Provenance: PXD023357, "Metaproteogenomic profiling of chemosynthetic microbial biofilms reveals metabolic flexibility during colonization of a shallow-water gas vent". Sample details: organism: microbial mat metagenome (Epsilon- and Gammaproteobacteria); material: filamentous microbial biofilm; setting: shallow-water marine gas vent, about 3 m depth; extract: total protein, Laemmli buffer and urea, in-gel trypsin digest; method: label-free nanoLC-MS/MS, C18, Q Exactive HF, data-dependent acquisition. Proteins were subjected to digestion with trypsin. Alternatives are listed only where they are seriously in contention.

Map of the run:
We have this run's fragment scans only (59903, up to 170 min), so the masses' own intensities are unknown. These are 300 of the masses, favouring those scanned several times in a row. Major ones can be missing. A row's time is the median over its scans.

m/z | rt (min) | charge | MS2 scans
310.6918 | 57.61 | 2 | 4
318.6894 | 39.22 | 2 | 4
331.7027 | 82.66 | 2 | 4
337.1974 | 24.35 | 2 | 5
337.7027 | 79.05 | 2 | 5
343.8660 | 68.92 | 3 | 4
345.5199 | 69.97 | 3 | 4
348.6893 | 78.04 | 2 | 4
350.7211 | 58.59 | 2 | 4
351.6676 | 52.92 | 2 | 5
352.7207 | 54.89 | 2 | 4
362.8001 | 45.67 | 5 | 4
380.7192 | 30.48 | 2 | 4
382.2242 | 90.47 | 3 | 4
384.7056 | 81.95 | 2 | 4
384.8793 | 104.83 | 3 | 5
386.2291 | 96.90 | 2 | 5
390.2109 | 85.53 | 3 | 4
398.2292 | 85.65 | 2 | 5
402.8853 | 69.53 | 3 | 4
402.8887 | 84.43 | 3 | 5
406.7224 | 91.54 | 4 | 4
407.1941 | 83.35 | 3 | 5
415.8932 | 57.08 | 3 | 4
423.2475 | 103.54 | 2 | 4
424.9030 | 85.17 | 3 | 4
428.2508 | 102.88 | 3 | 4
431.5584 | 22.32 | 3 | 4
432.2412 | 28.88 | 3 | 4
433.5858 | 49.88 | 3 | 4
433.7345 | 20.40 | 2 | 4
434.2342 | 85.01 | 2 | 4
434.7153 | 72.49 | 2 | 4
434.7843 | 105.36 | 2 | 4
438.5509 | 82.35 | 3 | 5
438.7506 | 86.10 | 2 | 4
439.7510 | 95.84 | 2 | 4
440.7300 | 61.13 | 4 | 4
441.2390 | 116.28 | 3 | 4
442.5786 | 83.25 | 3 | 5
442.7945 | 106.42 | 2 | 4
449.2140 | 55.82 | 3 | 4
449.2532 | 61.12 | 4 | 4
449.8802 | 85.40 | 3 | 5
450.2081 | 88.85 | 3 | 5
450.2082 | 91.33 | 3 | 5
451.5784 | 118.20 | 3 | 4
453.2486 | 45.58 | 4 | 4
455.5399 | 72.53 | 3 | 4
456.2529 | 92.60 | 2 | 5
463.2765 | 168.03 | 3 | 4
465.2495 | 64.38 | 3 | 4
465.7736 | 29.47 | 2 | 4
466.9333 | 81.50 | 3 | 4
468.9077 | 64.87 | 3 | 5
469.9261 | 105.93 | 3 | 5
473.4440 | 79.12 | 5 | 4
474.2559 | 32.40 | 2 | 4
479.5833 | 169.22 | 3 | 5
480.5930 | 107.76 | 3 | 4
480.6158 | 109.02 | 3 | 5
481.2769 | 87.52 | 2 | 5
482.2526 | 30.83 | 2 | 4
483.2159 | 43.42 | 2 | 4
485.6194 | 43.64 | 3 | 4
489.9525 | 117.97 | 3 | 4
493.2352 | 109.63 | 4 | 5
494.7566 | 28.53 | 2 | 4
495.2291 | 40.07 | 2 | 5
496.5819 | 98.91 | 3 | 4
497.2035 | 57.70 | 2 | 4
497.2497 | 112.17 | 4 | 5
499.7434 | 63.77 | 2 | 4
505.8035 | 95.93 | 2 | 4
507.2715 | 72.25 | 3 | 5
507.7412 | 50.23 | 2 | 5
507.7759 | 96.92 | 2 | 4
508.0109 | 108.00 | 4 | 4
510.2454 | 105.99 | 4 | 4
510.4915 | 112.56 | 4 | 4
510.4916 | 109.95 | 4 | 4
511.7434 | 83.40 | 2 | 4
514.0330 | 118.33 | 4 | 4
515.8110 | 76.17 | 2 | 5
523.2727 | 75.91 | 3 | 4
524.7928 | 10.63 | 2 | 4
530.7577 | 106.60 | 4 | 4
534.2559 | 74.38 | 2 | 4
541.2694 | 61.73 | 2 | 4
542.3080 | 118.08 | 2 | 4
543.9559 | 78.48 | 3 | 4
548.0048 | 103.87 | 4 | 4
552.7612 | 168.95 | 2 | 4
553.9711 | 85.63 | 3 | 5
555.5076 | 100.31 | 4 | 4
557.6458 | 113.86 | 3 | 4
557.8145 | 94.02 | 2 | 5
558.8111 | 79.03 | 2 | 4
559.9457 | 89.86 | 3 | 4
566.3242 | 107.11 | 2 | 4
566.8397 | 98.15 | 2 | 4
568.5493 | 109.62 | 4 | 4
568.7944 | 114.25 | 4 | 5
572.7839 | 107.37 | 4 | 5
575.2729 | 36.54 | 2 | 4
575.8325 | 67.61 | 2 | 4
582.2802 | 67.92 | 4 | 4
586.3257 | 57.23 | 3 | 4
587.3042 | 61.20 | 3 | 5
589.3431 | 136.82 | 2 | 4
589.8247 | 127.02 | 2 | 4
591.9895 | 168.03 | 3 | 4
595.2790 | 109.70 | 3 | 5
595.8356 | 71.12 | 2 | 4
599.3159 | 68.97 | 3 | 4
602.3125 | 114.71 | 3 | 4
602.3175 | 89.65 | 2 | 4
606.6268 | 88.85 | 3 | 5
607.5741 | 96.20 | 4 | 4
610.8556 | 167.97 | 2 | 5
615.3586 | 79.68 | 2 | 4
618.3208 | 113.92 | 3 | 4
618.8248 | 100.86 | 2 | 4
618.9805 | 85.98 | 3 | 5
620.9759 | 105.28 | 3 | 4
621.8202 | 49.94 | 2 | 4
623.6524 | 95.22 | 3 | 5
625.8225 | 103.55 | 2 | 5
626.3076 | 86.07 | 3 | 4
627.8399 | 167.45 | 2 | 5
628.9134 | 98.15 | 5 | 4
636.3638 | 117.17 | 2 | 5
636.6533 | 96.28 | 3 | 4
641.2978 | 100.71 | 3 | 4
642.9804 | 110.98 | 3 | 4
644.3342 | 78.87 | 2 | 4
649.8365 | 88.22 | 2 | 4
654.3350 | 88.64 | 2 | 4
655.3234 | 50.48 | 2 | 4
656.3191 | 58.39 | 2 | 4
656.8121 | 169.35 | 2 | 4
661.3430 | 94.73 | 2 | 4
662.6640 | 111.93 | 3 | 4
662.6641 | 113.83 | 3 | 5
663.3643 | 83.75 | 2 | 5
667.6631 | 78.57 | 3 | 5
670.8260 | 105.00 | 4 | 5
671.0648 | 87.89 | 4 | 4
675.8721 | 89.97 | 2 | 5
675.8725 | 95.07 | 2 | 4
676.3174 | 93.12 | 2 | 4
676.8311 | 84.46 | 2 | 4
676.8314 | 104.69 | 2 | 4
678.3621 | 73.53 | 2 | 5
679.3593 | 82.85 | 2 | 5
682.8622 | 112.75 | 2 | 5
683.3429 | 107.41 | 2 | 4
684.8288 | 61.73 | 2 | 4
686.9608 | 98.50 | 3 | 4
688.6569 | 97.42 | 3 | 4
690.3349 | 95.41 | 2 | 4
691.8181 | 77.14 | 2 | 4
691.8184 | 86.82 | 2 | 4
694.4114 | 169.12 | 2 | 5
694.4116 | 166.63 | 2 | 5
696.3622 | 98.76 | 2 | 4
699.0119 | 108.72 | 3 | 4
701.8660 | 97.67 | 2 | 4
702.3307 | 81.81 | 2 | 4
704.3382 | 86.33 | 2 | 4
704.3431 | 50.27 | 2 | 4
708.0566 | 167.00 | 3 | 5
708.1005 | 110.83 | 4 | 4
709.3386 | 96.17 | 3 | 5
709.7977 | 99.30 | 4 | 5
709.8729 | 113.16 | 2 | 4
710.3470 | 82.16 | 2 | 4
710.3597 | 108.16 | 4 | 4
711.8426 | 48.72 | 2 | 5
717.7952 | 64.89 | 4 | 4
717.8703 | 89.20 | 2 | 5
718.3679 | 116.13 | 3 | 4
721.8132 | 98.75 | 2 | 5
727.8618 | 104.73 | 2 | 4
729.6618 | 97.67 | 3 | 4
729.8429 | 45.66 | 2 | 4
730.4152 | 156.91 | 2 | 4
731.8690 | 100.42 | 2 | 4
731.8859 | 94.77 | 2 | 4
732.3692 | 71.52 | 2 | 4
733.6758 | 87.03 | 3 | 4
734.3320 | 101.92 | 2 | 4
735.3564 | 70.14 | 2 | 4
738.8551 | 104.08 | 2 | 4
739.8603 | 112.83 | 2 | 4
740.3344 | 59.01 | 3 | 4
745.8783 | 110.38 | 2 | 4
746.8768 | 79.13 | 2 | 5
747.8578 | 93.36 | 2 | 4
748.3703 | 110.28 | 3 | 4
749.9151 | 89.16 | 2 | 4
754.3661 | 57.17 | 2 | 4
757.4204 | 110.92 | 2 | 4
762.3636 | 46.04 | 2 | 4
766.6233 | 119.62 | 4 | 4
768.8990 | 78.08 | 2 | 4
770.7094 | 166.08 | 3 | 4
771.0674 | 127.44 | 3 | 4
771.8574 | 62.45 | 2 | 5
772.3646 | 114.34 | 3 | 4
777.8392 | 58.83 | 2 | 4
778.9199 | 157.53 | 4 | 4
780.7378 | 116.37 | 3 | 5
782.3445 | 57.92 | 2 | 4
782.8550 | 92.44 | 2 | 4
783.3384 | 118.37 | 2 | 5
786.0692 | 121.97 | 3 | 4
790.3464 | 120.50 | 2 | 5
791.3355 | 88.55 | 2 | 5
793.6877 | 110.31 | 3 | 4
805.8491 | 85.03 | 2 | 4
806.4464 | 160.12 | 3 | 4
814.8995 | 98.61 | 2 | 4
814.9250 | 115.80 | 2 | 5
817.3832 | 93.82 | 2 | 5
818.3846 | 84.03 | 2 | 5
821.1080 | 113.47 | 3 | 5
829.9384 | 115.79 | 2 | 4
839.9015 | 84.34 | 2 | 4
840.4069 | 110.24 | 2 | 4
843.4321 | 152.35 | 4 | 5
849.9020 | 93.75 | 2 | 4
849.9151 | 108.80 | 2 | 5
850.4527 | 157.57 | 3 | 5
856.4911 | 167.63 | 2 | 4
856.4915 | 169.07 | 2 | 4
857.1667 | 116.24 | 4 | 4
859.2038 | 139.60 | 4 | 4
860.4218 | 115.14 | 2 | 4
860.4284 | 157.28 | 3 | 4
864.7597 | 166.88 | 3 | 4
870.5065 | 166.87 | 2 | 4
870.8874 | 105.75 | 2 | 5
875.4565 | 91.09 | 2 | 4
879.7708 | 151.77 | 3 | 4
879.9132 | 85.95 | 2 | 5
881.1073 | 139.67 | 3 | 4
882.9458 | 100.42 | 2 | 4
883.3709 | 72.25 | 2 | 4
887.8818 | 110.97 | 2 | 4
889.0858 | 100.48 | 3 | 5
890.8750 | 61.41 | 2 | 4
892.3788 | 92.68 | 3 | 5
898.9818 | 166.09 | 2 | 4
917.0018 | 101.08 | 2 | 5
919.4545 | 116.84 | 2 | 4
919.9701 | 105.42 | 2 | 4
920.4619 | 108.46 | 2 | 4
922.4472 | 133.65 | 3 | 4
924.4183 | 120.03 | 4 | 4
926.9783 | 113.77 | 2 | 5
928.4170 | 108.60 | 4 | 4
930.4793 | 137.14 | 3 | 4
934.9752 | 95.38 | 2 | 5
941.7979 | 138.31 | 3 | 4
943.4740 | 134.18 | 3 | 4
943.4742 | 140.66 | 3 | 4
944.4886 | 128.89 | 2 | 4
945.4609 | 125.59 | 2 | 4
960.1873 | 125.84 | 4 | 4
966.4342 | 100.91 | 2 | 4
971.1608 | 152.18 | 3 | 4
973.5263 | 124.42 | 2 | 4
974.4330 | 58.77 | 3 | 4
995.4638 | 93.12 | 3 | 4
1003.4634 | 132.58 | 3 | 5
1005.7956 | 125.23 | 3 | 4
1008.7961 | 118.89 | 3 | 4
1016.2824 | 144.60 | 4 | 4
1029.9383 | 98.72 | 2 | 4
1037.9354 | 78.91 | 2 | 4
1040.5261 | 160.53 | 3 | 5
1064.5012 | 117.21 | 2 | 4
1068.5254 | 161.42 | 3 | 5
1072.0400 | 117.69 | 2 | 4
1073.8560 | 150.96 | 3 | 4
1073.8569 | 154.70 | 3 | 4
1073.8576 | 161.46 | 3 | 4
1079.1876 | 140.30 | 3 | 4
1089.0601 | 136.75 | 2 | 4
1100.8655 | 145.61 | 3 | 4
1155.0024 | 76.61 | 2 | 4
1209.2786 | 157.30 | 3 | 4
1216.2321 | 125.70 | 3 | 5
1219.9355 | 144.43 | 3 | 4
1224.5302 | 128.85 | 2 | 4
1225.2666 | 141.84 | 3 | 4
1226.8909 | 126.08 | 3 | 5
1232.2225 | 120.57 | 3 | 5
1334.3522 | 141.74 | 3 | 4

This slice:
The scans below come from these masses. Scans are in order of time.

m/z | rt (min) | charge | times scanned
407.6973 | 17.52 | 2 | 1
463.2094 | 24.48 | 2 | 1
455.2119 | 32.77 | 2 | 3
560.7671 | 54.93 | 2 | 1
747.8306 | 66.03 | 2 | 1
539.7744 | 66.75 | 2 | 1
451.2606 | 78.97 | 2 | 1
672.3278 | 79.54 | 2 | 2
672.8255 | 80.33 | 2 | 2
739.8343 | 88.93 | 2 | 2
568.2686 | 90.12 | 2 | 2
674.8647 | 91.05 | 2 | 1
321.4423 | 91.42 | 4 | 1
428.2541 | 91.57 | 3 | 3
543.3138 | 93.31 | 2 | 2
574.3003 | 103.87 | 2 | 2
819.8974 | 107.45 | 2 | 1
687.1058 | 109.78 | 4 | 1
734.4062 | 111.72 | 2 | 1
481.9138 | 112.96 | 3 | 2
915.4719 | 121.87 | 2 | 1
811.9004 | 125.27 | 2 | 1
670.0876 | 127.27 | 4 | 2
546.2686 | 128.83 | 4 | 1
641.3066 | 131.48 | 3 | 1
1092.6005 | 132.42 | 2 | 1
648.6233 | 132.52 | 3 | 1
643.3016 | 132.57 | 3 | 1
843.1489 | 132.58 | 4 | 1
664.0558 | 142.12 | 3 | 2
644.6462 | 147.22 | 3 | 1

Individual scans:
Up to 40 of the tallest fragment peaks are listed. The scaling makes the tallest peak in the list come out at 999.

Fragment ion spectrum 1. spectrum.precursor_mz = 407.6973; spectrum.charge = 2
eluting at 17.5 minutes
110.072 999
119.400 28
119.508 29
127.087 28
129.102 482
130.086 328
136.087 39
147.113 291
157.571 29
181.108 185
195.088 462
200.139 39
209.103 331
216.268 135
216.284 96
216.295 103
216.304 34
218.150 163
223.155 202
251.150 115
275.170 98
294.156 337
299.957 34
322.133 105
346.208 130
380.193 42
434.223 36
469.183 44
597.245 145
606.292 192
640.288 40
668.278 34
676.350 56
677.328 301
Sequence: HAMEAGAK (almost certain)
Assigned peaks:
110.072 999 imm. H
119.400 28 ?
119.508 29 ?
127.087 28 ?
129.102 482 y1-H2O+
130.086 328 y1-NH3+
136.087 39 ?
147.113 291 y1+
157.571 29 ?
181.108 185 a2+
195.088 462 ?
200.139 39 y2-H2O+
209.103 331 b2+
216.268 135 ?
216.284 96 ?
216.295 103 ?
216.304 34 ?
218.150 163 y2+
223.155 202 ?
251.150 115 ?
275.170 98 y3+
294.156 337 ?
299.957 34 ?
322.133 105 b3-H2O+
346.208 130 y4+
380.193 42 ?
434.223 36 ?
469.183 44 b4+
597.245 145 b6+
606.292 192 y6+
640.288 40 a7+
668.278 34 b7+
676.350 56 ?
677.328 301 y7+

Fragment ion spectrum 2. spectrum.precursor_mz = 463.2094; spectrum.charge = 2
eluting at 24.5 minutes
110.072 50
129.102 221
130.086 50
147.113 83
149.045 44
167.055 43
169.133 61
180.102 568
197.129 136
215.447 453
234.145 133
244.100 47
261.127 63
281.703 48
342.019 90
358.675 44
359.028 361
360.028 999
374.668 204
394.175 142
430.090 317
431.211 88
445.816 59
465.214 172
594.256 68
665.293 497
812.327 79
Sequence: LM[Oxidation]AEAC[Carbamidomethyl]SK (almost certain)
Assigned peaks:
110.072 50 ?
129.102 221 y1-H2O+
130.086 50 y1-NH3+
147.113 83 y1+
149.045 44 ?
167.055 43 ?
169.133 61 ?
180.102 568 ?
197.129 136 b2-CH4SO+
215.447 453 ?
234.145 133 y2+
244.100 47 ?
261.127 63 b2+
281.703 48 ?
342.019 90 ?
358.675 44 ?
359.028 361 ?
360.028 999 ?
374.668 204 ?
394.175 142 y3+
430.090 317 ?
431.211 88 prec-CH4SO++
445.816 59 ?
465.214 172 y4+
594.256 68 y5+
665.293 497 y6+
812.327 79 y7+

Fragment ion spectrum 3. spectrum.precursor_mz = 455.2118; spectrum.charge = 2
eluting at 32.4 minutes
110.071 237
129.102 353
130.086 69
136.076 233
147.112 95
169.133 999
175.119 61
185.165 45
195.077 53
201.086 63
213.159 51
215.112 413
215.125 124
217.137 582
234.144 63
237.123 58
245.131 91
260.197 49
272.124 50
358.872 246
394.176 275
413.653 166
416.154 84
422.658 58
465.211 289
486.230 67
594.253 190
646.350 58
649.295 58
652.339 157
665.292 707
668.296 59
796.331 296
Against scan 2, the neutral mass is about 16.00 Da lighter. Shared peaks include scan 2's y1+, y2+, y3+, y4+, y5+ and y6+. Moved by the same mass: that scan's b2+ to 245.13, y7+ to 796.33.
Sequence: LMAEAC[Carbamidomethyl]SK (almost certain)
Assigned peaks:
110.071 237 ?
129.102 353 y1-H2O+
130.086 69 y1-NH3+
136.076 233 ?
147.112 95 y1+
169.133 999 ?
175.119 61 ?
185.165 45 ?
195.077 53 ?
201.086 63 internal AE
213.159 51 ?
215.112 413 ?
215.125 124 ?
217.137 582 a2+
234.144 63 y2+
237.123 58 ?
245.131 91 b2+
260.197 49 ?
272.124 50 internal AEA
358.872 246 ?
394.176 275 y3+
413.653 166 ?
416.154 84 ?
422.658 58 ?
465.211 289 y4+
486.230 67 ?
594.253 190 y5+
646.350 58 ?
649.295 58 ?
652.339 157 ?
665.292 707 y6+
668.296 59 ?
796.331 296 y7+

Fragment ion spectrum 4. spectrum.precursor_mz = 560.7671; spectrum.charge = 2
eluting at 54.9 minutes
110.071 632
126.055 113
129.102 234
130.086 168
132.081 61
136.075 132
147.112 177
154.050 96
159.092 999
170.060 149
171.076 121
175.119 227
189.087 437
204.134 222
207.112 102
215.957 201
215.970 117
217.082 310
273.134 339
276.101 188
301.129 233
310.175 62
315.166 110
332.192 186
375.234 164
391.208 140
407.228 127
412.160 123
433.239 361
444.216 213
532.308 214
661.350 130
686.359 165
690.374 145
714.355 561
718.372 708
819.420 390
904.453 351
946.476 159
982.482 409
Sequence: SEWGEVTQGK (almost certain)
Assigned peaks:
110.071 632 ?
126.055 113 ?
129.102 234 y1-H2O+
130.086 168 y1-NH3+
132.081 61 ?
136.075 132 ?
147.112 177 y1+
154.050 96 ?
159.092 999 imm. W
170.060 149 ?
171.076 121 ?
175.119 227 ?
189.087 437 a2+
204.134 222 y2+
207.112 102 ?
215.957 201 ?
215.970 117 ?
217.082 310 b2+
273.134 339 ?
276.101 188 ?
301.129 233 ?
310.175 62 ?
315.166 110 y3-NH3+
332.192 186 y3+
375.234 164 ?
391.208 140 ?
407.228 127 ?
412.160 123 ?
433.239 361 y4+
444.216 213 y8-NH3++
532.308 214 y5+
661.350 130 y6+
686.359 165 ?
690.374 145 ?
714.355 561 ?
718.372 708 y7+
819.420 390 ?
904.453 351 y8+
946.476 159 ?
982.482 409 ?
Probable second peptide in the scan: HYELSDSIR (2+, m/z 560.28): y1+ 175.12, b2+ 301.13, y3+ 375.23, y6+ 690.37, y7+ 819.42, y8+ 982.48

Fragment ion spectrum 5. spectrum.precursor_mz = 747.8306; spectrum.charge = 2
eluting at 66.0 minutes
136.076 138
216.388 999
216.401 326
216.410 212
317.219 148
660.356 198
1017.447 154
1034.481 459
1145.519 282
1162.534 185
Sequence: NAM[Oxidation]QNMEDVEGLK (highly likely)
Assigned peaks:
136.076 138 ?
216.388 999 ?
216.401 326 ?
216.410 212 ?
317.219 148 y3+
660.356 198 y6+
1017.447 154 y9-NH3+
1034.481 459 y9+
1145.519 282 y10-NH3+
1162.534 185 y10+

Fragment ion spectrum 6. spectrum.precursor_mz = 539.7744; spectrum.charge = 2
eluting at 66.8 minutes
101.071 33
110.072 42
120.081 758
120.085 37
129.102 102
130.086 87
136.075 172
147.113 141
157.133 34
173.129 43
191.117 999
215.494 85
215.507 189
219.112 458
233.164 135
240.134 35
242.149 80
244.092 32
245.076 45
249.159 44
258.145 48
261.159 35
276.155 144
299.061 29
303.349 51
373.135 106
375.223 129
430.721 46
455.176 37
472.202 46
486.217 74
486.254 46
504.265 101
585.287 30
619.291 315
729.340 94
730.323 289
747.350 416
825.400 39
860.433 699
Sequence: none found

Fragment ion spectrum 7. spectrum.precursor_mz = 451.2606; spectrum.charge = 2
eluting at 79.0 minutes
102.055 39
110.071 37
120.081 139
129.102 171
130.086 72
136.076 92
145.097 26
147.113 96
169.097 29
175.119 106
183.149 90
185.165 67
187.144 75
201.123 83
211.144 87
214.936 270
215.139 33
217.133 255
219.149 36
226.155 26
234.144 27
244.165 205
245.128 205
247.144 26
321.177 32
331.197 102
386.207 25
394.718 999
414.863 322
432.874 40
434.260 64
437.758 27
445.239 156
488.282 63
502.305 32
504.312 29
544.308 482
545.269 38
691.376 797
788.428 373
Sequence: IPFVNSPK (almost certain)
Assigned peaks:
102.055 39 ?
110.071 37 ?
120.081 139 imm. F
129.102 171 y1-H2O+
130.086 72 y1-NH3+
136.076 92 ?
145.097 26 ?
147.113 96 y1+
169.097 29 ?
175.119 106 ?
183.149 90 a2+
185.165 67 ?
187.144 75 ?
201.123 83 ?
211.144 87 b2+
214.936 270 ?
215.139 33 ?
217.133 255 internal PF-CO
219.149 36 internal FV-CO
226.155 26 y2-H2O+
234.144 27 ?
244.165 205 y2+
245.128 205 internal PF
247.144 26 internal FV
321.177 32 ?
331.197 102 y3+
386.207 25 y7-NH3++
394.718 999 y7++
414.863 322 ?
432.874 40 ?
434.260 64 ?
437.758 27 ?
445.239 156 y4+
488.282 63 ?
502.305 32 ?
504.312 29 ?
544.308 482 y5+
545.269 38 internal PFVNS
691.376 797 y6+
788.428 373 y7+

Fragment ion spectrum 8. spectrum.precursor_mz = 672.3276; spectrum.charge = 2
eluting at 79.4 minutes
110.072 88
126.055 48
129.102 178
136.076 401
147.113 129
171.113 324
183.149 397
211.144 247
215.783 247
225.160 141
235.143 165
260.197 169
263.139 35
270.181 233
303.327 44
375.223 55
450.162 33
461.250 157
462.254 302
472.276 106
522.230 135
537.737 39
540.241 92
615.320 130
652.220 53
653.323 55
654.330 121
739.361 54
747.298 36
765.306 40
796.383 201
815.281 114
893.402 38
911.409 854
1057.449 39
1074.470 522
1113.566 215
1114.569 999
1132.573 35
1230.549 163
Sequence: IGVYN[Deamidated]GNYSDLK (almost certain)
Assigned peaks:
110.072 88 ?
126.055 48 ?
129.102 178 y1-H2O+
136.076 401 imm. Y
147.113 129 y1+
171.113 324 b2+
183.149 397 ?
211.144 247 ?
215.783 247 ?
225.160 141 ?
235.143 165 internal VY-CO
260.197 169 y2+
263.139 35 internal VY
270.181 233 b3+
303.327 44 ?
375.223 55 y3+
450.162 33 internal YN[Deamidated]GN
461.250 157 ?
462.254 302 y4+
472.276 106 ?
522.230 135 ?
537.737 39 y9++
540.241 92 ?
615.320 130 ?
652.220 53 ?
653.323 55 ?
654.330 121 ?
739.361 54 y6+
747.298 36 ?
765.306 40 ?
796.383 201 y7+
815.281 114 ?
893.402 38 y8-H2O+
911.409 854 y8+
1057.449 39 y9-NH3+
1074.470 522 y9+
1113.566 215 ?
1114.569 999 ?
1132.573 35 ?
1230.549 163 ?

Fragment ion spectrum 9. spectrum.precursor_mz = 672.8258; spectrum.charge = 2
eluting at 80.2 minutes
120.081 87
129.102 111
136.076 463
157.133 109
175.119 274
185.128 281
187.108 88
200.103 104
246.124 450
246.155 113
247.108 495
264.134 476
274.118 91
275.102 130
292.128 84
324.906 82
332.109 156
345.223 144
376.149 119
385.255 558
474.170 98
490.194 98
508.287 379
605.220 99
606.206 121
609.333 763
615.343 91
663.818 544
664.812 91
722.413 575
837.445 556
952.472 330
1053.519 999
Sequence: QYTDDLTYVAR (almost certain)
Assigned peaks:
120.081 87 ?
129.102 111 ?
136.076 463 imm. Y
157.133 109 ?
175.119 274 y1+
185.128 281 ?
187.108 88 ?
200.103 104 ?
246.124 450 ?
246.155 113 y2+
247.108 495 ?
264.134 476 a2+
274.118 91 b2-H2O+
275.102 130 b2-NH3+
292.128 84 b2+
324.906 82 ?
332.109 156 internal TDD
345.223 144 y3+
376.149 119 b3-NH3+
385.255 558 ?
474.170 98 ?
490.194 98 b4-H2O+
508.287 379 y4+
605.220 99 b5-H2O+
606.206 121 b5-NH3+
609.333 763 y5+
615.343 91 ?
663.818 544 prec-H2O++
664.812 91 ?
722.413 575 y6+
837.445 556 y7+
952.472 330 y8+
1053.519 999 y9+

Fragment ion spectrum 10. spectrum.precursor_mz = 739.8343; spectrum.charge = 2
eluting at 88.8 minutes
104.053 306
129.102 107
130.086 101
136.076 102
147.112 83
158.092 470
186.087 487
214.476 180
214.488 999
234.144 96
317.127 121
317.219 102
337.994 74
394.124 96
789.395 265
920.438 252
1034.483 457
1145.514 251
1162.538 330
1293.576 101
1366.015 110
Compared with scan 5, the neutral mass is about 15.99 Da lighter. Shared peaks include scan 5's y3+, y9+ and y10+.
Sequence: NAMQNMEDVEGLK (almost certain)
Assigned peaks:
104.053 306 imm. M
129.102 107 y1-H2O+
130.086 101 y1-NH3+
136.076 102 ?
147.112 83 y1+
158.092 470 a2+
186.087 487 b2+
214.476 180 ?
214.488 999 ?
234.144 96 ?
317.127 121 b3+
317.219 102 y3+
337.994 74 ?
394.124 96 ?
789.395 265 y7+
920.438 252 y8+
1034.483 457 y9+
1145.514 251 y10-NH3+
1162.538 330 y10+
1293.576 101 y11+
1366.015 110 ?

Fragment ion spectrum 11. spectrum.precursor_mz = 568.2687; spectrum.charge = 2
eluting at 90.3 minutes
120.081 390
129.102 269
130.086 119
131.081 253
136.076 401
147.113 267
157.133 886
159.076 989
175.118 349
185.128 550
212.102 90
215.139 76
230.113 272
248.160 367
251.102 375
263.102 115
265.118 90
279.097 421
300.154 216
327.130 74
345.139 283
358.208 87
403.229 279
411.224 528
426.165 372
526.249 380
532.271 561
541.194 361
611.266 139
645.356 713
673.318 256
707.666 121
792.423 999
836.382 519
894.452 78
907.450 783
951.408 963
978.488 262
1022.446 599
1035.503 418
Sequence: IADYFDYTK (almost certain)
Assigned peaks:
120.081 390 imm. F
129.102 269 y1-H2O+
130.086 119 y1-NH3+
131.081 253 ?
136.076 401 imm. Y
147.113 267 y1+
157.133 886 a2+
159.076 989 ?
175.118 349 ?
185.128 550 b2+
212.102 90 ?
215.139 76 ?
230.113 272 ?
248.160 367 y2+
251.102 375 internal DY-CO
263.102 115 internal FD
265.118 90 internal YT
279.097 421 internal DY
300.154 216 b3+
327.130 74 ?
345.139 283 ?
358.208 87 ?
403.229 279 ?
411.224 528 y3+
426.165 372 internal DYF
526.249 380 y4+
532.271 561 ?
541.194 361 internal DYFD
611.266 139 ?
645.356 713 ?
673.318 256 y5+
707.666 121 ?
792.423 999 ?
836.382 519 y6+
894.452 78 ?
907.450 783 ?
951.408 963 y7+
978.488 262 ?
1022.446 599 y8+
1035.503 418 ?
Probable second peptide in the scan: TGADFLEVER (2+, m/z 568.78): b2+ 159.08, y1+ 175.12, b3+ 230.11, b4+ 345.14, y3+ 403.23, y4+ 532.27, y5+ 645.36, y6+ 792.42, y7+ 907.45, y8+ 978.49, y9+ 1035.50

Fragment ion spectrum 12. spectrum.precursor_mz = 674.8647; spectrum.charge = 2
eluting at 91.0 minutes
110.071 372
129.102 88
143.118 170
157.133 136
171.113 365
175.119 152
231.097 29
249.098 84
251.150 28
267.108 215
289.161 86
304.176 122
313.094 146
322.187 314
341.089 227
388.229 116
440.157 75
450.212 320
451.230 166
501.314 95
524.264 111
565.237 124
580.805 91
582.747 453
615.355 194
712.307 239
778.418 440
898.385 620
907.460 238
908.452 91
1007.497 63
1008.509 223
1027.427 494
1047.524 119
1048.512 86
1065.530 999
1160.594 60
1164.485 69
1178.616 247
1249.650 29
Sequence: VAIGTEYNLVNR (almost certain)
Assigned peaks:
110.071 372 ?
129.102 88 ?
143.118 170 a2+
157.133 136 ?
171.113 365 b2+
175.119 152 y1+
231.097 29 internal TE
249.098 84 ?
251.150 28 ?
267.108 215 ?
289.161 86 y2+
304.176 122 ?
313.094 146 ?
322.187 314 ?
341.089 227 ?
388.229 116 y3+
440.157 75 ?
450.212 320 ?
451.230 166 ?
501.314 95 y4+
524.264 111 y9-H2O++
565.237 124 ?
580.805 91 y10-H2O++
582.747 453 ?
615.355 194 y5+
712.307 239 ?
778.418 440 y6+
898.385 620 ?
907.460 238 y7+
908.452 91 ?
1007.497 63 ?
1008.509 223 y8+
1027.427 494 ?
1047.524 119 y9-H2O+
1048.512 86 y9-NH3+
1065.530 999 y9+
1160.594 60 y10-H2O+
1164.485 69 ?
1178.616 247 y10+
1249.650 29 y11+

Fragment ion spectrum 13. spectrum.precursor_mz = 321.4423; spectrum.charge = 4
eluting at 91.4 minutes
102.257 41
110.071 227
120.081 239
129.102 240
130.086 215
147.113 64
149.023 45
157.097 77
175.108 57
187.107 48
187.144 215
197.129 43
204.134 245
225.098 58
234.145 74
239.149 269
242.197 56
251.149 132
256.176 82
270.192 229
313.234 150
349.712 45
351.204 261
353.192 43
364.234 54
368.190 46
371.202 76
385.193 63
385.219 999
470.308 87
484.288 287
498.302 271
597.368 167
Sequence: RLDVTTLLHSK (almost certain)
Assigned peaks:
102.257 41 ?
110.071 227 imm. H
120.081 239 ?
129.102 240 y1-H2O+
130.086 215 y1-NH3+
147.113 64 y1+
149.023 45 ?
157.097 77 ?
175.108 57 ?
187.107 48 ?
187.144 215 ?
197.129 43 ?
204.134 245 ?
225.098 58 internal HS
234.145 74 y2+
239.149 269 ?
242.197 56 a2+
251.149 132 internal LH
256.176 82 ?
270.192 229 b2+
313.234 150 ?
349.712 45 y6++
351.204 261 ?
353.192 43 y3-H2O+
364.234 54 internal LLH
368.190 46 b3-NH3+
371.202 76 y3+
385.193 63 ?
385.219 999 b3+
470.308 87 ?
484.288 287 b4+
498.302 271 ?
597.368 167 y5+

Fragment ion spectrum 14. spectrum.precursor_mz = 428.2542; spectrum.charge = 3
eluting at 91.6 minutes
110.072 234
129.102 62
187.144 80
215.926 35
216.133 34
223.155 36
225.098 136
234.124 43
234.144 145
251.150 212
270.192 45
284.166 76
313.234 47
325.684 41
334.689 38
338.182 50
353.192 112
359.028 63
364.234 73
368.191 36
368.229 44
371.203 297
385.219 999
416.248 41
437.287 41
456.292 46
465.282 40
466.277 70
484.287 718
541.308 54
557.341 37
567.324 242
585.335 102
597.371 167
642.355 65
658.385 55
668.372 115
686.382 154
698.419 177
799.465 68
Same neutral mass as scan 13, in a different charge state and at about the same time. The peaks in common include that scan's b2+, b3+, b4+, y2+, y3+ and y5+.
Sequence: RLDVTTLLHSK (almost certain)
Assigned peaks:
110.072 234 imm. H
129.102 62 y1-H2O+
187.144 80 ?
215.926 35 ?
216.133 34 y2-H2O+
223.155 36 internal LH-CO
225.098 136 internal HS
234.124 43 ?
234.144 145 y2+
251.150 212 internal LH
270.192 45 b2+
284.166 76 b5-H2O++
313.234 47 ?
325.684 41 ?
334.689 38 b6-H2O++
338.182 50 internal LHS
353.192 112 y3-H2O+
359.028 63 ?
364.234 73 internal LLH
368.191 36 b3-NH3+
368.229 44 ?
371.203 297 y3+
385.219 999 b3+
416.248 41 ?
437.287 41 ?
456.292 46 a4+
465.282 40 internal TLLH
466.277 70 b4-H2O+
484.287 718 b4+
541.308 54 ?
557.341 37 a5+
567.324 242 b5-H2O+
585.335 102 b5+
597.371 167 y5+
642.355 65 ?
658.385 55 a6+
668.372 115 b6-H2O+
686.382 154 b6+
698.419 177 y6+
799.465 68 b7+

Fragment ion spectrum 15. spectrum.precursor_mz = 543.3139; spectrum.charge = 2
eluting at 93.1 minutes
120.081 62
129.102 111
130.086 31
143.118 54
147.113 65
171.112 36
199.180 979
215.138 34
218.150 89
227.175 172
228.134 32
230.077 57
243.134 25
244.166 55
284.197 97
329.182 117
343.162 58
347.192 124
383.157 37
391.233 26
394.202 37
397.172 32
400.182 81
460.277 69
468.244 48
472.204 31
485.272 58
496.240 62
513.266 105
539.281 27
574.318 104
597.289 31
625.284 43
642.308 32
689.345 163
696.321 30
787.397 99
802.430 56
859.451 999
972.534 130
Sequence: IIGIDNIEAK (almost certain)
Assigned peaks:
120.081 62 ?
129.102 111 y1-H2O+
130.086 31 y1-NH3+
143.118 54 internal IG-CO
147.113 65 y1+
171.112 36 internal IG
199.180 979 a2+
215.138 34 internal IE-CO
218.150 89 y2+
227.175 172 b2+
228.134 32 internal NI
230.077 57 internal DN
243.134 25 internal IE
244.166 55 ?
284.197 97 b3+
329.182 117 y3-H2O+
343.162 58 internal IDN
347.192 124 y3+
383.157 37 ?
391.233 26 ?
394.202 37 ?
397.172 32 ?
400.182 81 internal GIDN
460.277 69 y4+
468.244 48 ?
472.204 31 internal DNIE
485.272 58 ?
496.240 62 ?
513.266 105 ?
539.281 27 ?
574.318 104 y5+
597.289 31 ?
625.284 43 ?
642.308 32 ?
689.345 163 y6+
696.321 30 ?
787.397 99 ?
802.430 56 y7+
859.451 999 y8+
972.534 130 y9+

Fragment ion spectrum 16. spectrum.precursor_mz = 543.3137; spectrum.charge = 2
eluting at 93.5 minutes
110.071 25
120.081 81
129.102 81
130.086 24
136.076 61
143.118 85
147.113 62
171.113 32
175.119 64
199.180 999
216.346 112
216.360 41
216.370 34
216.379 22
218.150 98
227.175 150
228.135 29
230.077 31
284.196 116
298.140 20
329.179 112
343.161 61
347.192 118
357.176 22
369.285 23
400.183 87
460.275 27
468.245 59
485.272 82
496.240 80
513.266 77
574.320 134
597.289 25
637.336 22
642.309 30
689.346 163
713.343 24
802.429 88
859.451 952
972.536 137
The same precursor as scan 15 and at about the same time. The peaks in common include scan 15's y2+, y3+, y4+, y5+, y6+, y7+, y8+ and y9+.
Sequence: IIGIDNIEAK (almost certain)
Assigned peaks:
110.071 25 ?
120.081 81 ?
129.102 81 y1-H2O+
130.086 24 y1-NH3+
136.076 61 ?
143.118 85 internal IG-CO
147.113 62 y1+
171.113 32 internal IG
175.119 64 ?
199.180 999 a2+
216.346 112 ?
216.360 41 ?
216.370 34 ?
216.379 22 ?
218.150 98 y2+
227.175 150 b2+
228.135 29 internal NI
230.077 31 internal DN
284.196 116 b3+
298.140 20 ?
329.179 112 y3-H2O+
343.161 61 internal IDN
347.192 118 y3+
357.176 22 internal NIE
369.285 23 ?
400.183 87 internal GIDN
460.275 27 y4+
468.245 59 ?
485.272 82 ?
496.240 80 ?
513.266 77 ?
574.320 134 y5+
597.289 25 ?
637.336 22 ?
642.309 30 ?
689.346 163 y6+
713.343 24 ?
802.429 88 y7+
859.451 952 y8+
972.536 137 y9+

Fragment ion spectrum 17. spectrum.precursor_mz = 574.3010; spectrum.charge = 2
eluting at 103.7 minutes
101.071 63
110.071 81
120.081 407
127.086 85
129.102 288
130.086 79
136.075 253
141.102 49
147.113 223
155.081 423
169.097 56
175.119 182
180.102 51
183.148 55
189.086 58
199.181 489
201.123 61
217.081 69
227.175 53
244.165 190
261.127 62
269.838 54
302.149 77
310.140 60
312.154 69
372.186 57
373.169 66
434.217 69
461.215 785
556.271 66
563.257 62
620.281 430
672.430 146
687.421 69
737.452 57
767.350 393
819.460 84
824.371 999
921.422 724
Sequence: LLPGFGEQMR (almost certain)
Assigned peaks:
101.071 63 imm. Q
110.071 81 ?
120.081 407 imm. F
127.086 85 internal PG-CO
129.102 288 ?
130.086 79 ?
136.075 253 ?
141.102 49 ?
147.113 223 ?
155.081 423 internal PG
169.097 56 ?
175.119 182 y1+
180.102 51 ?
183.148 55 ?
189.086 58 ?
199.181 489 a2+
201.123 61 ?
217.081 69 ?
227.175 53 b2+
244.165 190 ?
261.127 62 ?
269.838 54 ?
302.149 77 internal PGF
310.140 60 ?
312.154 69 ?
372.186 57 ?
373.169 66 ?
434.217 69 y3+
461.215 785 y8++
556.271 66 ?
563.257 62 y4+
620.281 430 y5+
672.430 146 ?
687.421 69 ?
737.452 57 ?
767.350 393 y6+
819.460 84 ?
824.371 999 y7+
921.422 724 y8+

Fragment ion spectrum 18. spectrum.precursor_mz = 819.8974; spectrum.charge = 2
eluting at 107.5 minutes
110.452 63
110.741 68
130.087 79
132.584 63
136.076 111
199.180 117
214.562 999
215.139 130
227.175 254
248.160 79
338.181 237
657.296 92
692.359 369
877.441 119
Sequence: ILADM[Oxidation]AMNAPEAFTK (about even); else ILADMAM[Oxidation]NAPEAFTK (about even)
Assigned peaks under the best match:
110.452 63 ?
110.741 68 ?
130.087 79 y1-NH3+
132.584 63 ?
136.076 111 ?
199.180 117 a2+
214.562 999 ?
215.139 130 ?
227.175 254 b2+
248.160 79 y2+
338.181 237 ?
657.296 92 ?
692.359 369 y6+
877.441 119 y8+

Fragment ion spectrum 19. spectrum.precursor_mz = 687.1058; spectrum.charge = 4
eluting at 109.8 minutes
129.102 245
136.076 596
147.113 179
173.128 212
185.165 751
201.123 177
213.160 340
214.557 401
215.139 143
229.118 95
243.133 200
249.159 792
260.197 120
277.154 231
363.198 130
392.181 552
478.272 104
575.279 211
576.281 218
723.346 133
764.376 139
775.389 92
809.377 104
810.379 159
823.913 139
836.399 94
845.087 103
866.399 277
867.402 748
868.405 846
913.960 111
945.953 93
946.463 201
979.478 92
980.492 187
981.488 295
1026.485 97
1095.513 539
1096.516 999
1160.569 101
Sequence: LVIENSSKPMPFELGDEKVNEEIK (highly likely)
Assigned peaks:
129.102 245 y1-H2O+
136.076 596 ?
147.113 179 y1+
173.128 212 ?
185.165 751 a2+
201.123 177 ?
213.160 340 b2+
214.557 401 ?
215.139 143 ?
229.118 95 ?
243.133 200 ?
249.159 792 ?
260.197 120 y2+
277.154 231 ?
363.198 130 ?
392.181 552 ?
478.272 104 ?
575.279 211 ?
576.281 218 ?
723.346 133 ?
764.376 139 y20+++
775.389 92 y13++
809.377 104 ?
810.379 159 ?
823.913 139 y14++
836.399 94 ?
845.087 103 y22+++
866.399 277 ?
867.402 748 ?
868.405 846 ?
913.960 111 ?
945.953 93 ?
946.463 201 ?
979.478 92 ?
980.492 187 ?
981.488 295 ?
1026.485 97 ?
1095.513 539 ?
1096.516 999 ?
1160.569 101 y10+
Probable second peptide in the scan: YIDIGSFPDTSR (2+, m/z 685.83): b2+ 277.15, y3+ 363.20, b3+ 392.18, y5+ 575.28, y7+ 809.38, y8+ 866.40, y9+ 979.48

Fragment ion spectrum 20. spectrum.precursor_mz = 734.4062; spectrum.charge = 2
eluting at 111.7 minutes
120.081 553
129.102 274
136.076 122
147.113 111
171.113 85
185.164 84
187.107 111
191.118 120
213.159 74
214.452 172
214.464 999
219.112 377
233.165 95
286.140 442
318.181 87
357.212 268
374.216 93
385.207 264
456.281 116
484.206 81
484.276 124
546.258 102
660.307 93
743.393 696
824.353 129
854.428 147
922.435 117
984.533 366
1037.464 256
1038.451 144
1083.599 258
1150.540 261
Sequence: no confident match

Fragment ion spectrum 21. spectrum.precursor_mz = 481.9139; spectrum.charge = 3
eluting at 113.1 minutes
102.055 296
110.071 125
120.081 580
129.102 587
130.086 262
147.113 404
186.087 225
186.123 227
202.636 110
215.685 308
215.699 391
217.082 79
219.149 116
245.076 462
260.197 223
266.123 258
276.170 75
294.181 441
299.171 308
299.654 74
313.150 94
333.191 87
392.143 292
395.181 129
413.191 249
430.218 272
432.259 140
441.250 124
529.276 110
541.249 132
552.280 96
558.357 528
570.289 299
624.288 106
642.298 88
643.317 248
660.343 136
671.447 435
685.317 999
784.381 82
Sequence: GKFVNNVDEFFK (almost certain)
Assigned peaks:
102.055 296 imm. E
110.071 125 ?
120.081 580 imm. F
129.102 587 y1-H2O+
130.086 262 y1-NH3+
147.113 404 y1+
186.087 225 ?
186.123 227 b2+
202.636 110 ?
215.685 308 ?
215.699 391 ?
217.082 79 internal DE-CO
219.149 116 ?
245.076 462 internal DE
260.197 223 ?
266.123 258 ?
276.170 75 y2-H2O+
294.181 441 y2+
299.171 308 ?
299.654 74 ?
313.150 94 ?
333.191 87 b3+
392.143 292 internal DEF
395.181 129 ?
413.191 249 ?
430.218 272 ?
432.259 140 b4+
441.250 124 y3+
529.276 110 b5-NH3+
541.249 132 ?
552.280 96 y4-H2O+
558.357 528 ?
570.289 299 y4+
624.288 106 ?
642.298 88 ?
643.317 248 b6-NH3+
660.343 136 b6+
671.447 435 ?
685.317 999 y5+
784.381 82 y6+

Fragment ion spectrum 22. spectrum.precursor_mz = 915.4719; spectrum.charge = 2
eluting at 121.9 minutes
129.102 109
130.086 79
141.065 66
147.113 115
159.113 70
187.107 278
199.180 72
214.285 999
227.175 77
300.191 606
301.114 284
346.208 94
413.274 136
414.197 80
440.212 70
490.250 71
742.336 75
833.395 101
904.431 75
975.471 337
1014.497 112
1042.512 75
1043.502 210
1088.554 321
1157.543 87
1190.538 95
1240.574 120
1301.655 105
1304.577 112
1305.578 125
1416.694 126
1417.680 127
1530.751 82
Sequence: SVILLNM[Oxidation]GGPN[Deamidated]NLDEVK (about even); else SVILLNM[Oxidation]GGPNN[Deamidated]LDEVK (about even)
Assigned peaks under the best match:
129.102 109 y1-H2O+
130.086 79 y1-NH3+
141.065 66 ?
147.113 115 y1+
159.113 70 a2+
187.107 278 b2+
199.180 72 ?
214.285 999 ?
227.175 77 ?
300.191 606 b3+
301.114 284 ?
346.208 94 ?
413.274 136 b4+
414.197 80 ?
440.212 70 internal PN[Deamidated]NL
490.250 71 y4+
742.336 75 ?
833.395 101 ?
904.431 75 ?
975.471 337 ?
1014.497 112 ?
1042.512 75 ?
1043.502 210 y10+
1088.554 321 ?
1157.543 87 ?
1190.538 95 y11+
1240.574 120 y12-CH4SO+
1301.655 105 ?
1304.577 112 y12+
1305.578 125 y12+ isotope
1416.694 126 ?
1417.680 127 ?
1530.751 82 y14+

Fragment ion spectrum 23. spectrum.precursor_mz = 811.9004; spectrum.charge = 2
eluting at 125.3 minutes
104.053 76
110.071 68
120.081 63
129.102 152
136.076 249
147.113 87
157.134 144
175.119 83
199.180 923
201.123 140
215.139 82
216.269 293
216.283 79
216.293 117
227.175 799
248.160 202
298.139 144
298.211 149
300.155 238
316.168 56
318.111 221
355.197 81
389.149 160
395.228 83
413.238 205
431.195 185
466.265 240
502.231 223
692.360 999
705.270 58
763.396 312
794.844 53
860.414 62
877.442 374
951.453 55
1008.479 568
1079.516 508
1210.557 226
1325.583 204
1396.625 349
Sequence: ILADMAMNAPEAFTK (almost certain)
Assigned peaks:
104.053 76 imm. M
110.071 68 ?
120.081 63 imm. F
129.102 152 y1-H2O+
136.076 249 ?
147.113 87 y1+
157.134 144 ?
175.119 83 ?
199.180 923 a2+
201.123 140 ?
215.139 82 ?
216.269 293 ?
216.283 79 ?
216.293 117 ?
227.175 799 b2+
248.160 202 y2+
298.139 144 internal APE
298.211 149 b3+
300.155 238 internal LAD
316.168 56 ?
318.111 221 internal ADM
355.197 81 ?
389.149 160 internal ADMA
395.228 83 y3+
413.238 205 b4+
431.195 185 internal LADM
466.265 240 y4+
502.231 223 ?
692.360 999 y6+
705.270 58 ?
763.396 312 y7+
794.844 53 ?
860.414 62 ?
877.442 374 y8+
951.453 55 ?
1008.479 568 y9+
1079.516 508 y10+
1210.557 226 y11+
1325.583 204 y12+
1396.625 349 y13+

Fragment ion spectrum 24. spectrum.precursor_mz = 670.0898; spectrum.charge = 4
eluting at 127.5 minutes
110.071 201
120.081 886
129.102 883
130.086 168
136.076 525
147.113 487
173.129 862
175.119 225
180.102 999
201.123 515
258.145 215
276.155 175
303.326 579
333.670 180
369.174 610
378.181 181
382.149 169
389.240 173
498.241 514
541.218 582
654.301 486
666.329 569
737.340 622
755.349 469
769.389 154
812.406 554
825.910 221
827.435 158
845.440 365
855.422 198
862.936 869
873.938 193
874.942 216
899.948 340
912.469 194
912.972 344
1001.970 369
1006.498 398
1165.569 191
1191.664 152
Sequence: THGMNITVVTSTEN[Deamidated]DKEAFVLLEK (more likely than not)
Assigned peaks:
110.071 201 imm. H
120.081 886 imm. F
129.102 883 y1-H2O+
130.086 168 y1-NH3+
136.076 525 ?
147.113 487 y1+
173.129 862 internal TV-CO
175.119 225 ?
180.102 999 ?
201.123 515 internal TV
258.145 215 y2-H2O+
276.155 175 y2+
303.326 579 ?
333.670 180 ?
369.174 610 b7-H2O++
378.181 181 b7++
382.149 169 ?
389.240 173 y3+
498.241 514 ?
541.218 582 b5+
654.301 486 b6+
666.329 569 ?
737.340 622 b7-H2O+
755.349 469 b7+
769.389 154 ?
812.406 554 y14++
825.910 221 ?
827.435 158 ?
845.440 365 ?
855.422 198 ?
862.936 869 y15++
873.938 193 ?
874.942 216 ?
899.948 340 ?
912.469 194 y16++
912.972 344 y16++ isotope
1001.970 369 ?
1006.498 398 ?
1165.569 191 ?
1191.664 152 y10+

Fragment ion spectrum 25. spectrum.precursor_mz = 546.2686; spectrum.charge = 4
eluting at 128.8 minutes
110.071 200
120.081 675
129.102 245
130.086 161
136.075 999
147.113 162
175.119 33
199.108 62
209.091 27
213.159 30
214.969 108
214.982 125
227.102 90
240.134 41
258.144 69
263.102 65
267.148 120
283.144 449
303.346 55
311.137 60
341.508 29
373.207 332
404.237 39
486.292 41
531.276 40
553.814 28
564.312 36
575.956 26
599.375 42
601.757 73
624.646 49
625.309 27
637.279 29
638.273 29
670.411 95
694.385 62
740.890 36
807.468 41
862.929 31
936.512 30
Sequence: YFFDEKDMGIEHALLPEK (almost certain)
Assigned peaks:
110.071 200 imm. H
120.081 675 imm. F
129.102 245 y1-H2O+
130.086 161 y1-NH3+
136.075 999 imm. Y
147.113 162 y1+
175.119 33 ?
199.108 62 internal PE-CO
209.091 27 internal PE-H2O
213.159 30 ?
214.969 108 ?
214.982 125 ?
227.102 90 internal PE
240.134 41 ?
258.144 69 y2-H2O+
263.102 65 internal FD
267.148 120 ?
283.144 449 a2+
303.346 55 ?
311.137 60 b2+
341.508 29 ?
373.207 332 y3+
404.237 39 y7++
486.292 41 y4+
531.276 40 ?
553.814 28 y10++
564.312 36 ?
575.956 26 ?
599.375 42 y5+
601.757 73 ?
624.646 49 y16+++
625.309 27 ?
637.279 29 ?
638.273 29 ?
670.411 95 y6+
694.385 62 ?
740.890 36 y13++
807.468 41 y7+
862.929 31 y15++
936.512 30 y8+

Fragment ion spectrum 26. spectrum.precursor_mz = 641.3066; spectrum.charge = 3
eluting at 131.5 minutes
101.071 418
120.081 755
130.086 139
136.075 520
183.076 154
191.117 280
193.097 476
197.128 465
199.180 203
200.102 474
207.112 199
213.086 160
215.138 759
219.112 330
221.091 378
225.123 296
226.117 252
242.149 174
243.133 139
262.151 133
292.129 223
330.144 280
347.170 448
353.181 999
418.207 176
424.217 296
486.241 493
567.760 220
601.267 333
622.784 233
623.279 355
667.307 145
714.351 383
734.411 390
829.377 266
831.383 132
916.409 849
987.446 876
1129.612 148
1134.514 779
Sequence: ELQAFAQFASDLDAH[Oxidation]SR (more likely than not)
Assigned peaks:
101.071 418 imm. Q
120.081 755 imm. F
130.086 139 ?
136.075 520 ?
183.076 154 ?
191.117 280 internal AF-CO
193.097 476 ?
197.128 465 ?
199.180 203 ?
200.102 474 internal QA
207.112 199 ?
213.086 160 ?
215.138 759 a2+
219.112 330 internal AF
221.091 378 ?
225.123 296 b2-H2O+
226.117 252 ?
242.149 174 internal LQ
243.133 139 b2+
262.151 133 y2+
292.129 223 y5-H2O++
330.144 280 ?
347.170 448 internal QAF
353.181 999 b3-H2O+
418.207 176 internal QAFA
424.217 296 b4-H2O+
486.241 493 y4+
567.760 220 y10++
601.267 333 y5+
622.784 233 y11-H2O++
623.279 355 y11-NH3++
667.307 145 y12++
714.351 383 y6+
734.411 390 ?
829.377 266 y7+
831.383 132 y15-H2O++
916.409 849 y8+
987.446 876 y9+
1129.612 148 ?
1134.514 779 y10+

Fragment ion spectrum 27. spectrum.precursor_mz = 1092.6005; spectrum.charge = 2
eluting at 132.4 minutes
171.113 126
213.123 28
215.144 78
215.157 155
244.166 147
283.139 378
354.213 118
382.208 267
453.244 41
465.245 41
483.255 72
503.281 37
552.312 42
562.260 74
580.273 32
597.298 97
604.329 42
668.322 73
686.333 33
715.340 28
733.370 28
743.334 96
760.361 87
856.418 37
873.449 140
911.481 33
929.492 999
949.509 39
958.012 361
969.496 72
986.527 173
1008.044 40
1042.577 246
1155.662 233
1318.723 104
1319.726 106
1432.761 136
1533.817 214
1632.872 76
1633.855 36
Sequence: unassigned

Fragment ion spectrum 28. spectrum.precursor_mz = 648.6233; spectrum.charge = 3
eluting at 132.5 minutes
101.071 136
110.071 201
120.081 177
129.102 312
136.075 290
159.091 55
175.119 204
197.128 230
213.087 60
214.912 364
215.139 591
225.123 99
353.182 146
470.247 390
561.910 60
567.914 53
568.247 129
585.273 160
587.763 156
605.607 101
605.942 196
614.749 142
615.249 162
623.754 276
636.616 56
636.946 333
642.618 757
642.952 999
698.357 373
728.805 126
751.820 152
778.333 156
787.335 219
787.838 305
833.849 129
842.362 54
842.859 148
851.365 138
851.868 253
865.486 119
Sequence: ELQAFAQFASDLDAHSR with a calcium ion in place of two protons (+37.947 Da) (unlocalised) (about even)
Assigned peaks:
101.071 136 imm. Q
110.071 201 imm. H
120.081 177 imm. F
129.102 312 ?
136.075 290 ?
159.091 55 ?
175.119 204 y1+
197.128 230 ?
213.087 60 ?
214.912 364 ?
215.139 591 a2+
225.123 99 b2-H2O+
353.182 146 b3-H2O+
470.247 390 y4+
561.910 60 ?
567.914 53 y15+++
568.247 129 y5-NH3+
585.273 160 y5+
587.763 156 ?
605.607 101 y16+++
605.942 196 y16+++ isotope
614.749 142 ?
615.249 162 ?
623.754 276 ?
636.616 56 ?
636.946 333 ?
642.618 757 prec-H2O+++
642.952 999 prec-NH3+++
698.357 373 y6+
728.805 126 ?
751.820 152 y13++
778.333 156 y14-H2O++
787.335 219 y14++
787.838 305 y14++ isotope
833.849 129 ?
842.362 54 y15-H2O++
842.859 148 y15-NH3++
851.365 138 y15++
851.868 253 y15++ isotope
865.486 119 ?

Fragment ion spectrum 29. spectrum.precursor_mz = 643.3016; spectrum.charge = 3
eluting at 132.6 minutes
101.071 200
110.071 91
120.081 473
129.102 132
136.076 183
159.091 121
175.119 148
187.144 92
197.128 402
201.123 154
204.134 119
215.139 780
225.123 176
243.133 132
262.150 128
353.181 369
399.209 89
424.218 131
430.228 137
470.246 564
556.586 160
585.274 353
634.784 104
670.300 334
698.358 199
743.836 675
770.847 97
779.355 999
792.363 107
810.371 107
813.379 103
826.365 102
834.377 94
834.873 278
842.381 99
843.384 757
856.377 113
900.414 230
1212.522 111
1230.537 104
Sequence: none found

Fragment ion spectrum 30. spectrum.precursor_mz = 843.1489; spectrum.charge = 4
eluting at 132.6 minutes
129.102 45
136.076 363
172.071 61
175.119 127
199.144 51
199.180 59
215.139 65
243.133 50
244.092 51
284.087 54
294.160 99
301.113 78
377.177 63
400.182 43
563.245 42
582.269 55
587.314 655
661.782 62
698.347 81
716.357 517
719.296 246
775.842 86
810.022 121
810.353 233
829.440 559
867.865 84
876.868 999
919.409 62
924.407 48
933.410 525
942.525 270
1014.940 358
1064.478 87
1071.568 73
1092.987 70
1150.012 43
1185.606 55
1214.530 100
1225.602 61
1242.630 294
Sequence: VIMHDC[Carbamidomethyl]GTHEGVDVSDIYVGNELIEPLSDR (highly likely)
Assigned peaks:
129.102 45 ?
136.076 363 imm. Y
172.071 61 internal GN
175.119 127 y1+
199.144 51 ?
199.180 59 ?
215.139 65 internal EL-CO
243.133 50 internal EL
244.092 51 internal NE
284.087 54 ?
294.160 99 y5++
301.113 78 internal GNE
377.177 63 y3+
400.182 43 internal VGNE
563.245 42 ?
582.269 55 ?
587.314 655 y5+
661.782 62 ?
698.347 81 y6-H2O+
716.357 517 y6+
719.296 246 ?
775.842 86 b14++
810.022 121 b22+++
810.353 233 b15-H2O++
829.440 559 y7+
867.865 84 b16-H2O++
876.868 999 b16++
919.409 62 ?
924.407 48 b17-H2O++
933.410 525 b17++
942.525 270 y8+
1014.940 358 b18++
1064.478 87 b19++
1071.568 73 y9+
1092.987 70 b20++
1150.012 43 b21++
1185.606 55 y10+
1214.530 100 b22++
1225.602 61 y11-NH3+
1242.630 294 y11+

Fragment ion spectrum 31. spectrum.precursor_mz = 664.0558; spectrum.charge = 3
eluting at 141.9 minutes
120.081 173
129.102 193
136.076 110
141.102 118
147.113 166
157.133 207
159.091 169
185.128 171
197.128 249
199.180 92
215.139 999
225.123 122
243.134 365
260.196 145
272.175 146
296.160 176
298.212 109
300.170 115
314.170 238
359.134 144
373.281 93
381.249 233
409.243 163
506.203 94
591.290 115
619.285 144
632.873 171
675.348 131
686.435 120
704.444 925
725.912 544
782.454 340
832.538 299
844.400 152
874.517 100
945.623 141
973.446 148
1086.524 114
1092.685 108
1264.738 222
Sequence: EIAIIWGDFIKPPHLIK (almost certain)
Assigned peaks:
120.081 173 imm. F
129.102 193 y1-H2O+
136.076 110 ?
141.102 118 ?
147.113 166 y1+
157.133 207 internal IA-CO
159.091 169 imm. W
185.128 171 internal IA
197.128 249 ?
199.180 92 ?
215.139 999 a2+
225.123 122 b2-H2O+
243.134 365 b2+
260.196 145 y2+
272.175 146 internal IW-CO
296.160 176 b3-H2O+
298.212 109 internal IAI
300.170 115 internal IW
314.170 238 b3+
359.134 144 internal WGD
373.281 93 y3+
381.249 233 ?
409.243 163 b4-H2O+
506.203 94 internal WGDF
591.290 115 ?
619.285 144 ?
632.873 171 y11++
675.348 131 ?
686.435 120 ?
704.444 925 y6+
725.912 544 y12++
782.454 340 y13++
832.538 299 y7+
844.400 152 ?
874.517 100 y15++
945.623 141 y8+
973.446 148 ?
1086.524 114 ?
1092.685 108 y9+
1264.738 222 y11+

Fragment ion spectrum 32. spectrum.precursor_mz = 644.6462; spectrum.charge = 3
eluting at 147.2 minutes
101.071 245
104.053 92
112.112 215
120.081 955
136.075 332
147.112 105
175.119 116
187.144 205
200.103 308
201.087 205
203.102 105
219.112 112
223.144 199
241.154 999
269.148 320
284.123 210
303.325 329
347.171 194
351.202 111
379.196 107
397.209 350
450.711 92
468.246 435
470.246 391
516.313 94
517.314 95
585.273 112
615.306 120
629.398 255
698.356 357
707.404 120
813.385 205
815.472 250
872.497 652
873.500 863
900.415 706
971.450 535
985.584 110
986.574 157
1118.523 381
Sequence: [Delta:H(2)C(2)]-ELQAFAQFASDLDAHSR (highly likely)
Assigned peaks:
101.071 245 imm. Q
104.053 92 ?
112.112 215 ?
120.081 955 imm. F
136.075 332 ?
147.112 105 ?
175.119 116 y1+
187.144 205 ?
200.103 308 internal QA
201.087 205 ?
203.102 105 ?
219.112 112 internal AF
223.144 199 ?
241.154 999 a2+
269.148 320 b2+
284.123 210 ?
303.325 329 ?
347.171 194 internal QAF
351.202 111 ?
379.196 107 b3-H2O+
397.209 350 b3+
450.711 92 y8++
468.246 435 b4+
470.246 391 y4+
516.313 94 ?
517.314 95 ?
585.273 112 y5+
615.306 120 b5+
629.398 255 ?
698.356 357 y6+
707.404 120 ?
813.385 205 y7+
815.472 250 ?
872.497 652 ?
873.500 863 ?
900.415 706 y8+
971.450 535 y9+
985.584 110 ?
986.574 157 ?
1118.523 381 y10+

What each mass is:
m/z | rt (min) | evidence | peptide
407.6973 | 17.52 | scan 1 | HAMEAGAK
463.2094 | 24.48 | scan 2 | LM[Oxidation]AEAC[Carbamidomethyl]SK
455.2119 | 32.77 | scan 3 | LMAEAC[Carbamidomethyl]SK
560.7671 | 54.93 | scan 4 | SEWGEVTQGK
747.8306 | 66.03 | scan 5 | NAM[Oxidation]QNMEDVEGLK
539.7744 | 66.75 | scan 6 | not assigned
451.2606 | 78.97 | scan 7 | IPFVNSPK
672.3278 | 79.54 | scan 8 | IGVYN[Deamidated]GNYSDLK
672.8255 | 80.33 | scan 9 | QYTDDLTYVAR
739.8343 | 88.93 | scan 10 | NAMQNMEDVEGLK
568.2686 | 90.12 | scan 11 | IADYFDYTK
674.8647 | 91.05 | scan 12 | VAIGTEYNLVNR
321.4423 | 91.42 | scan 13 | RLDVTTLLHSK
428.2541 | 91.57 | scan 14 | RLDVTTLLHSK
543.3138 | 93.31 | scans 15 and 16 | IIGIDNIEAK
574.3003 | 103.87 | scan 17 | LLPGFGEQMR
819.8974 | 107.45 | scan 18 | ILADM[Oxidation]AMNAPEAFTK (site uncertain)
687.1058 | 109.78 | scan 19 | LVIENSSKPMPFELGDEKVNEEIK
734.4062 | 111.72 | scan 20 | not assigned
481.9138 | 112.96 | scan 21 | GKFVNNVDEFFK
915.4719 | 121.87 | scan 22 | SVILLNM[Oxidation]GGPN[Deamidated]NLDEVK (site uncertain)
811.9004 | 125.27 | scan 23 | ILADMAMNAPEAFTK
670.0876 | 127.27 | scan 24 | THGMNITVVTSTEN[Deamidated]DKEAFVLLEK (uncertain)
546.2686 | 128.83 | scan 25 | YFFDEKDMGIEHALLPEK
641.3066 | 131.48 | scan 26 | ELQAFAQFASDLDAH[Oxidation]SR (uncertain)
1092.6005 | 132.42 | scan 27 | not assigned
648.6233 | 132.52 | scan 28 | ELQAFAQFASDLDAHSR plus a calcium ion in place of two protons (+37.947 Da), site not determined (only a guess)
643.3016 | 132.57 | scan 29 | not assigned
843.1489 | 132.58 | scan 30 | VIMHDC[Carbamidomethyl]GTHEGVDVSDIYVGNELIEPLSDR
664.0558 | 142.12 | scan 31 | EIAIIWGDFIKPPHLIK
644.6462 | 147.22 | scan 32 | [Delta:H(2)C(2)]-ELQAFAQFASDLDAHSR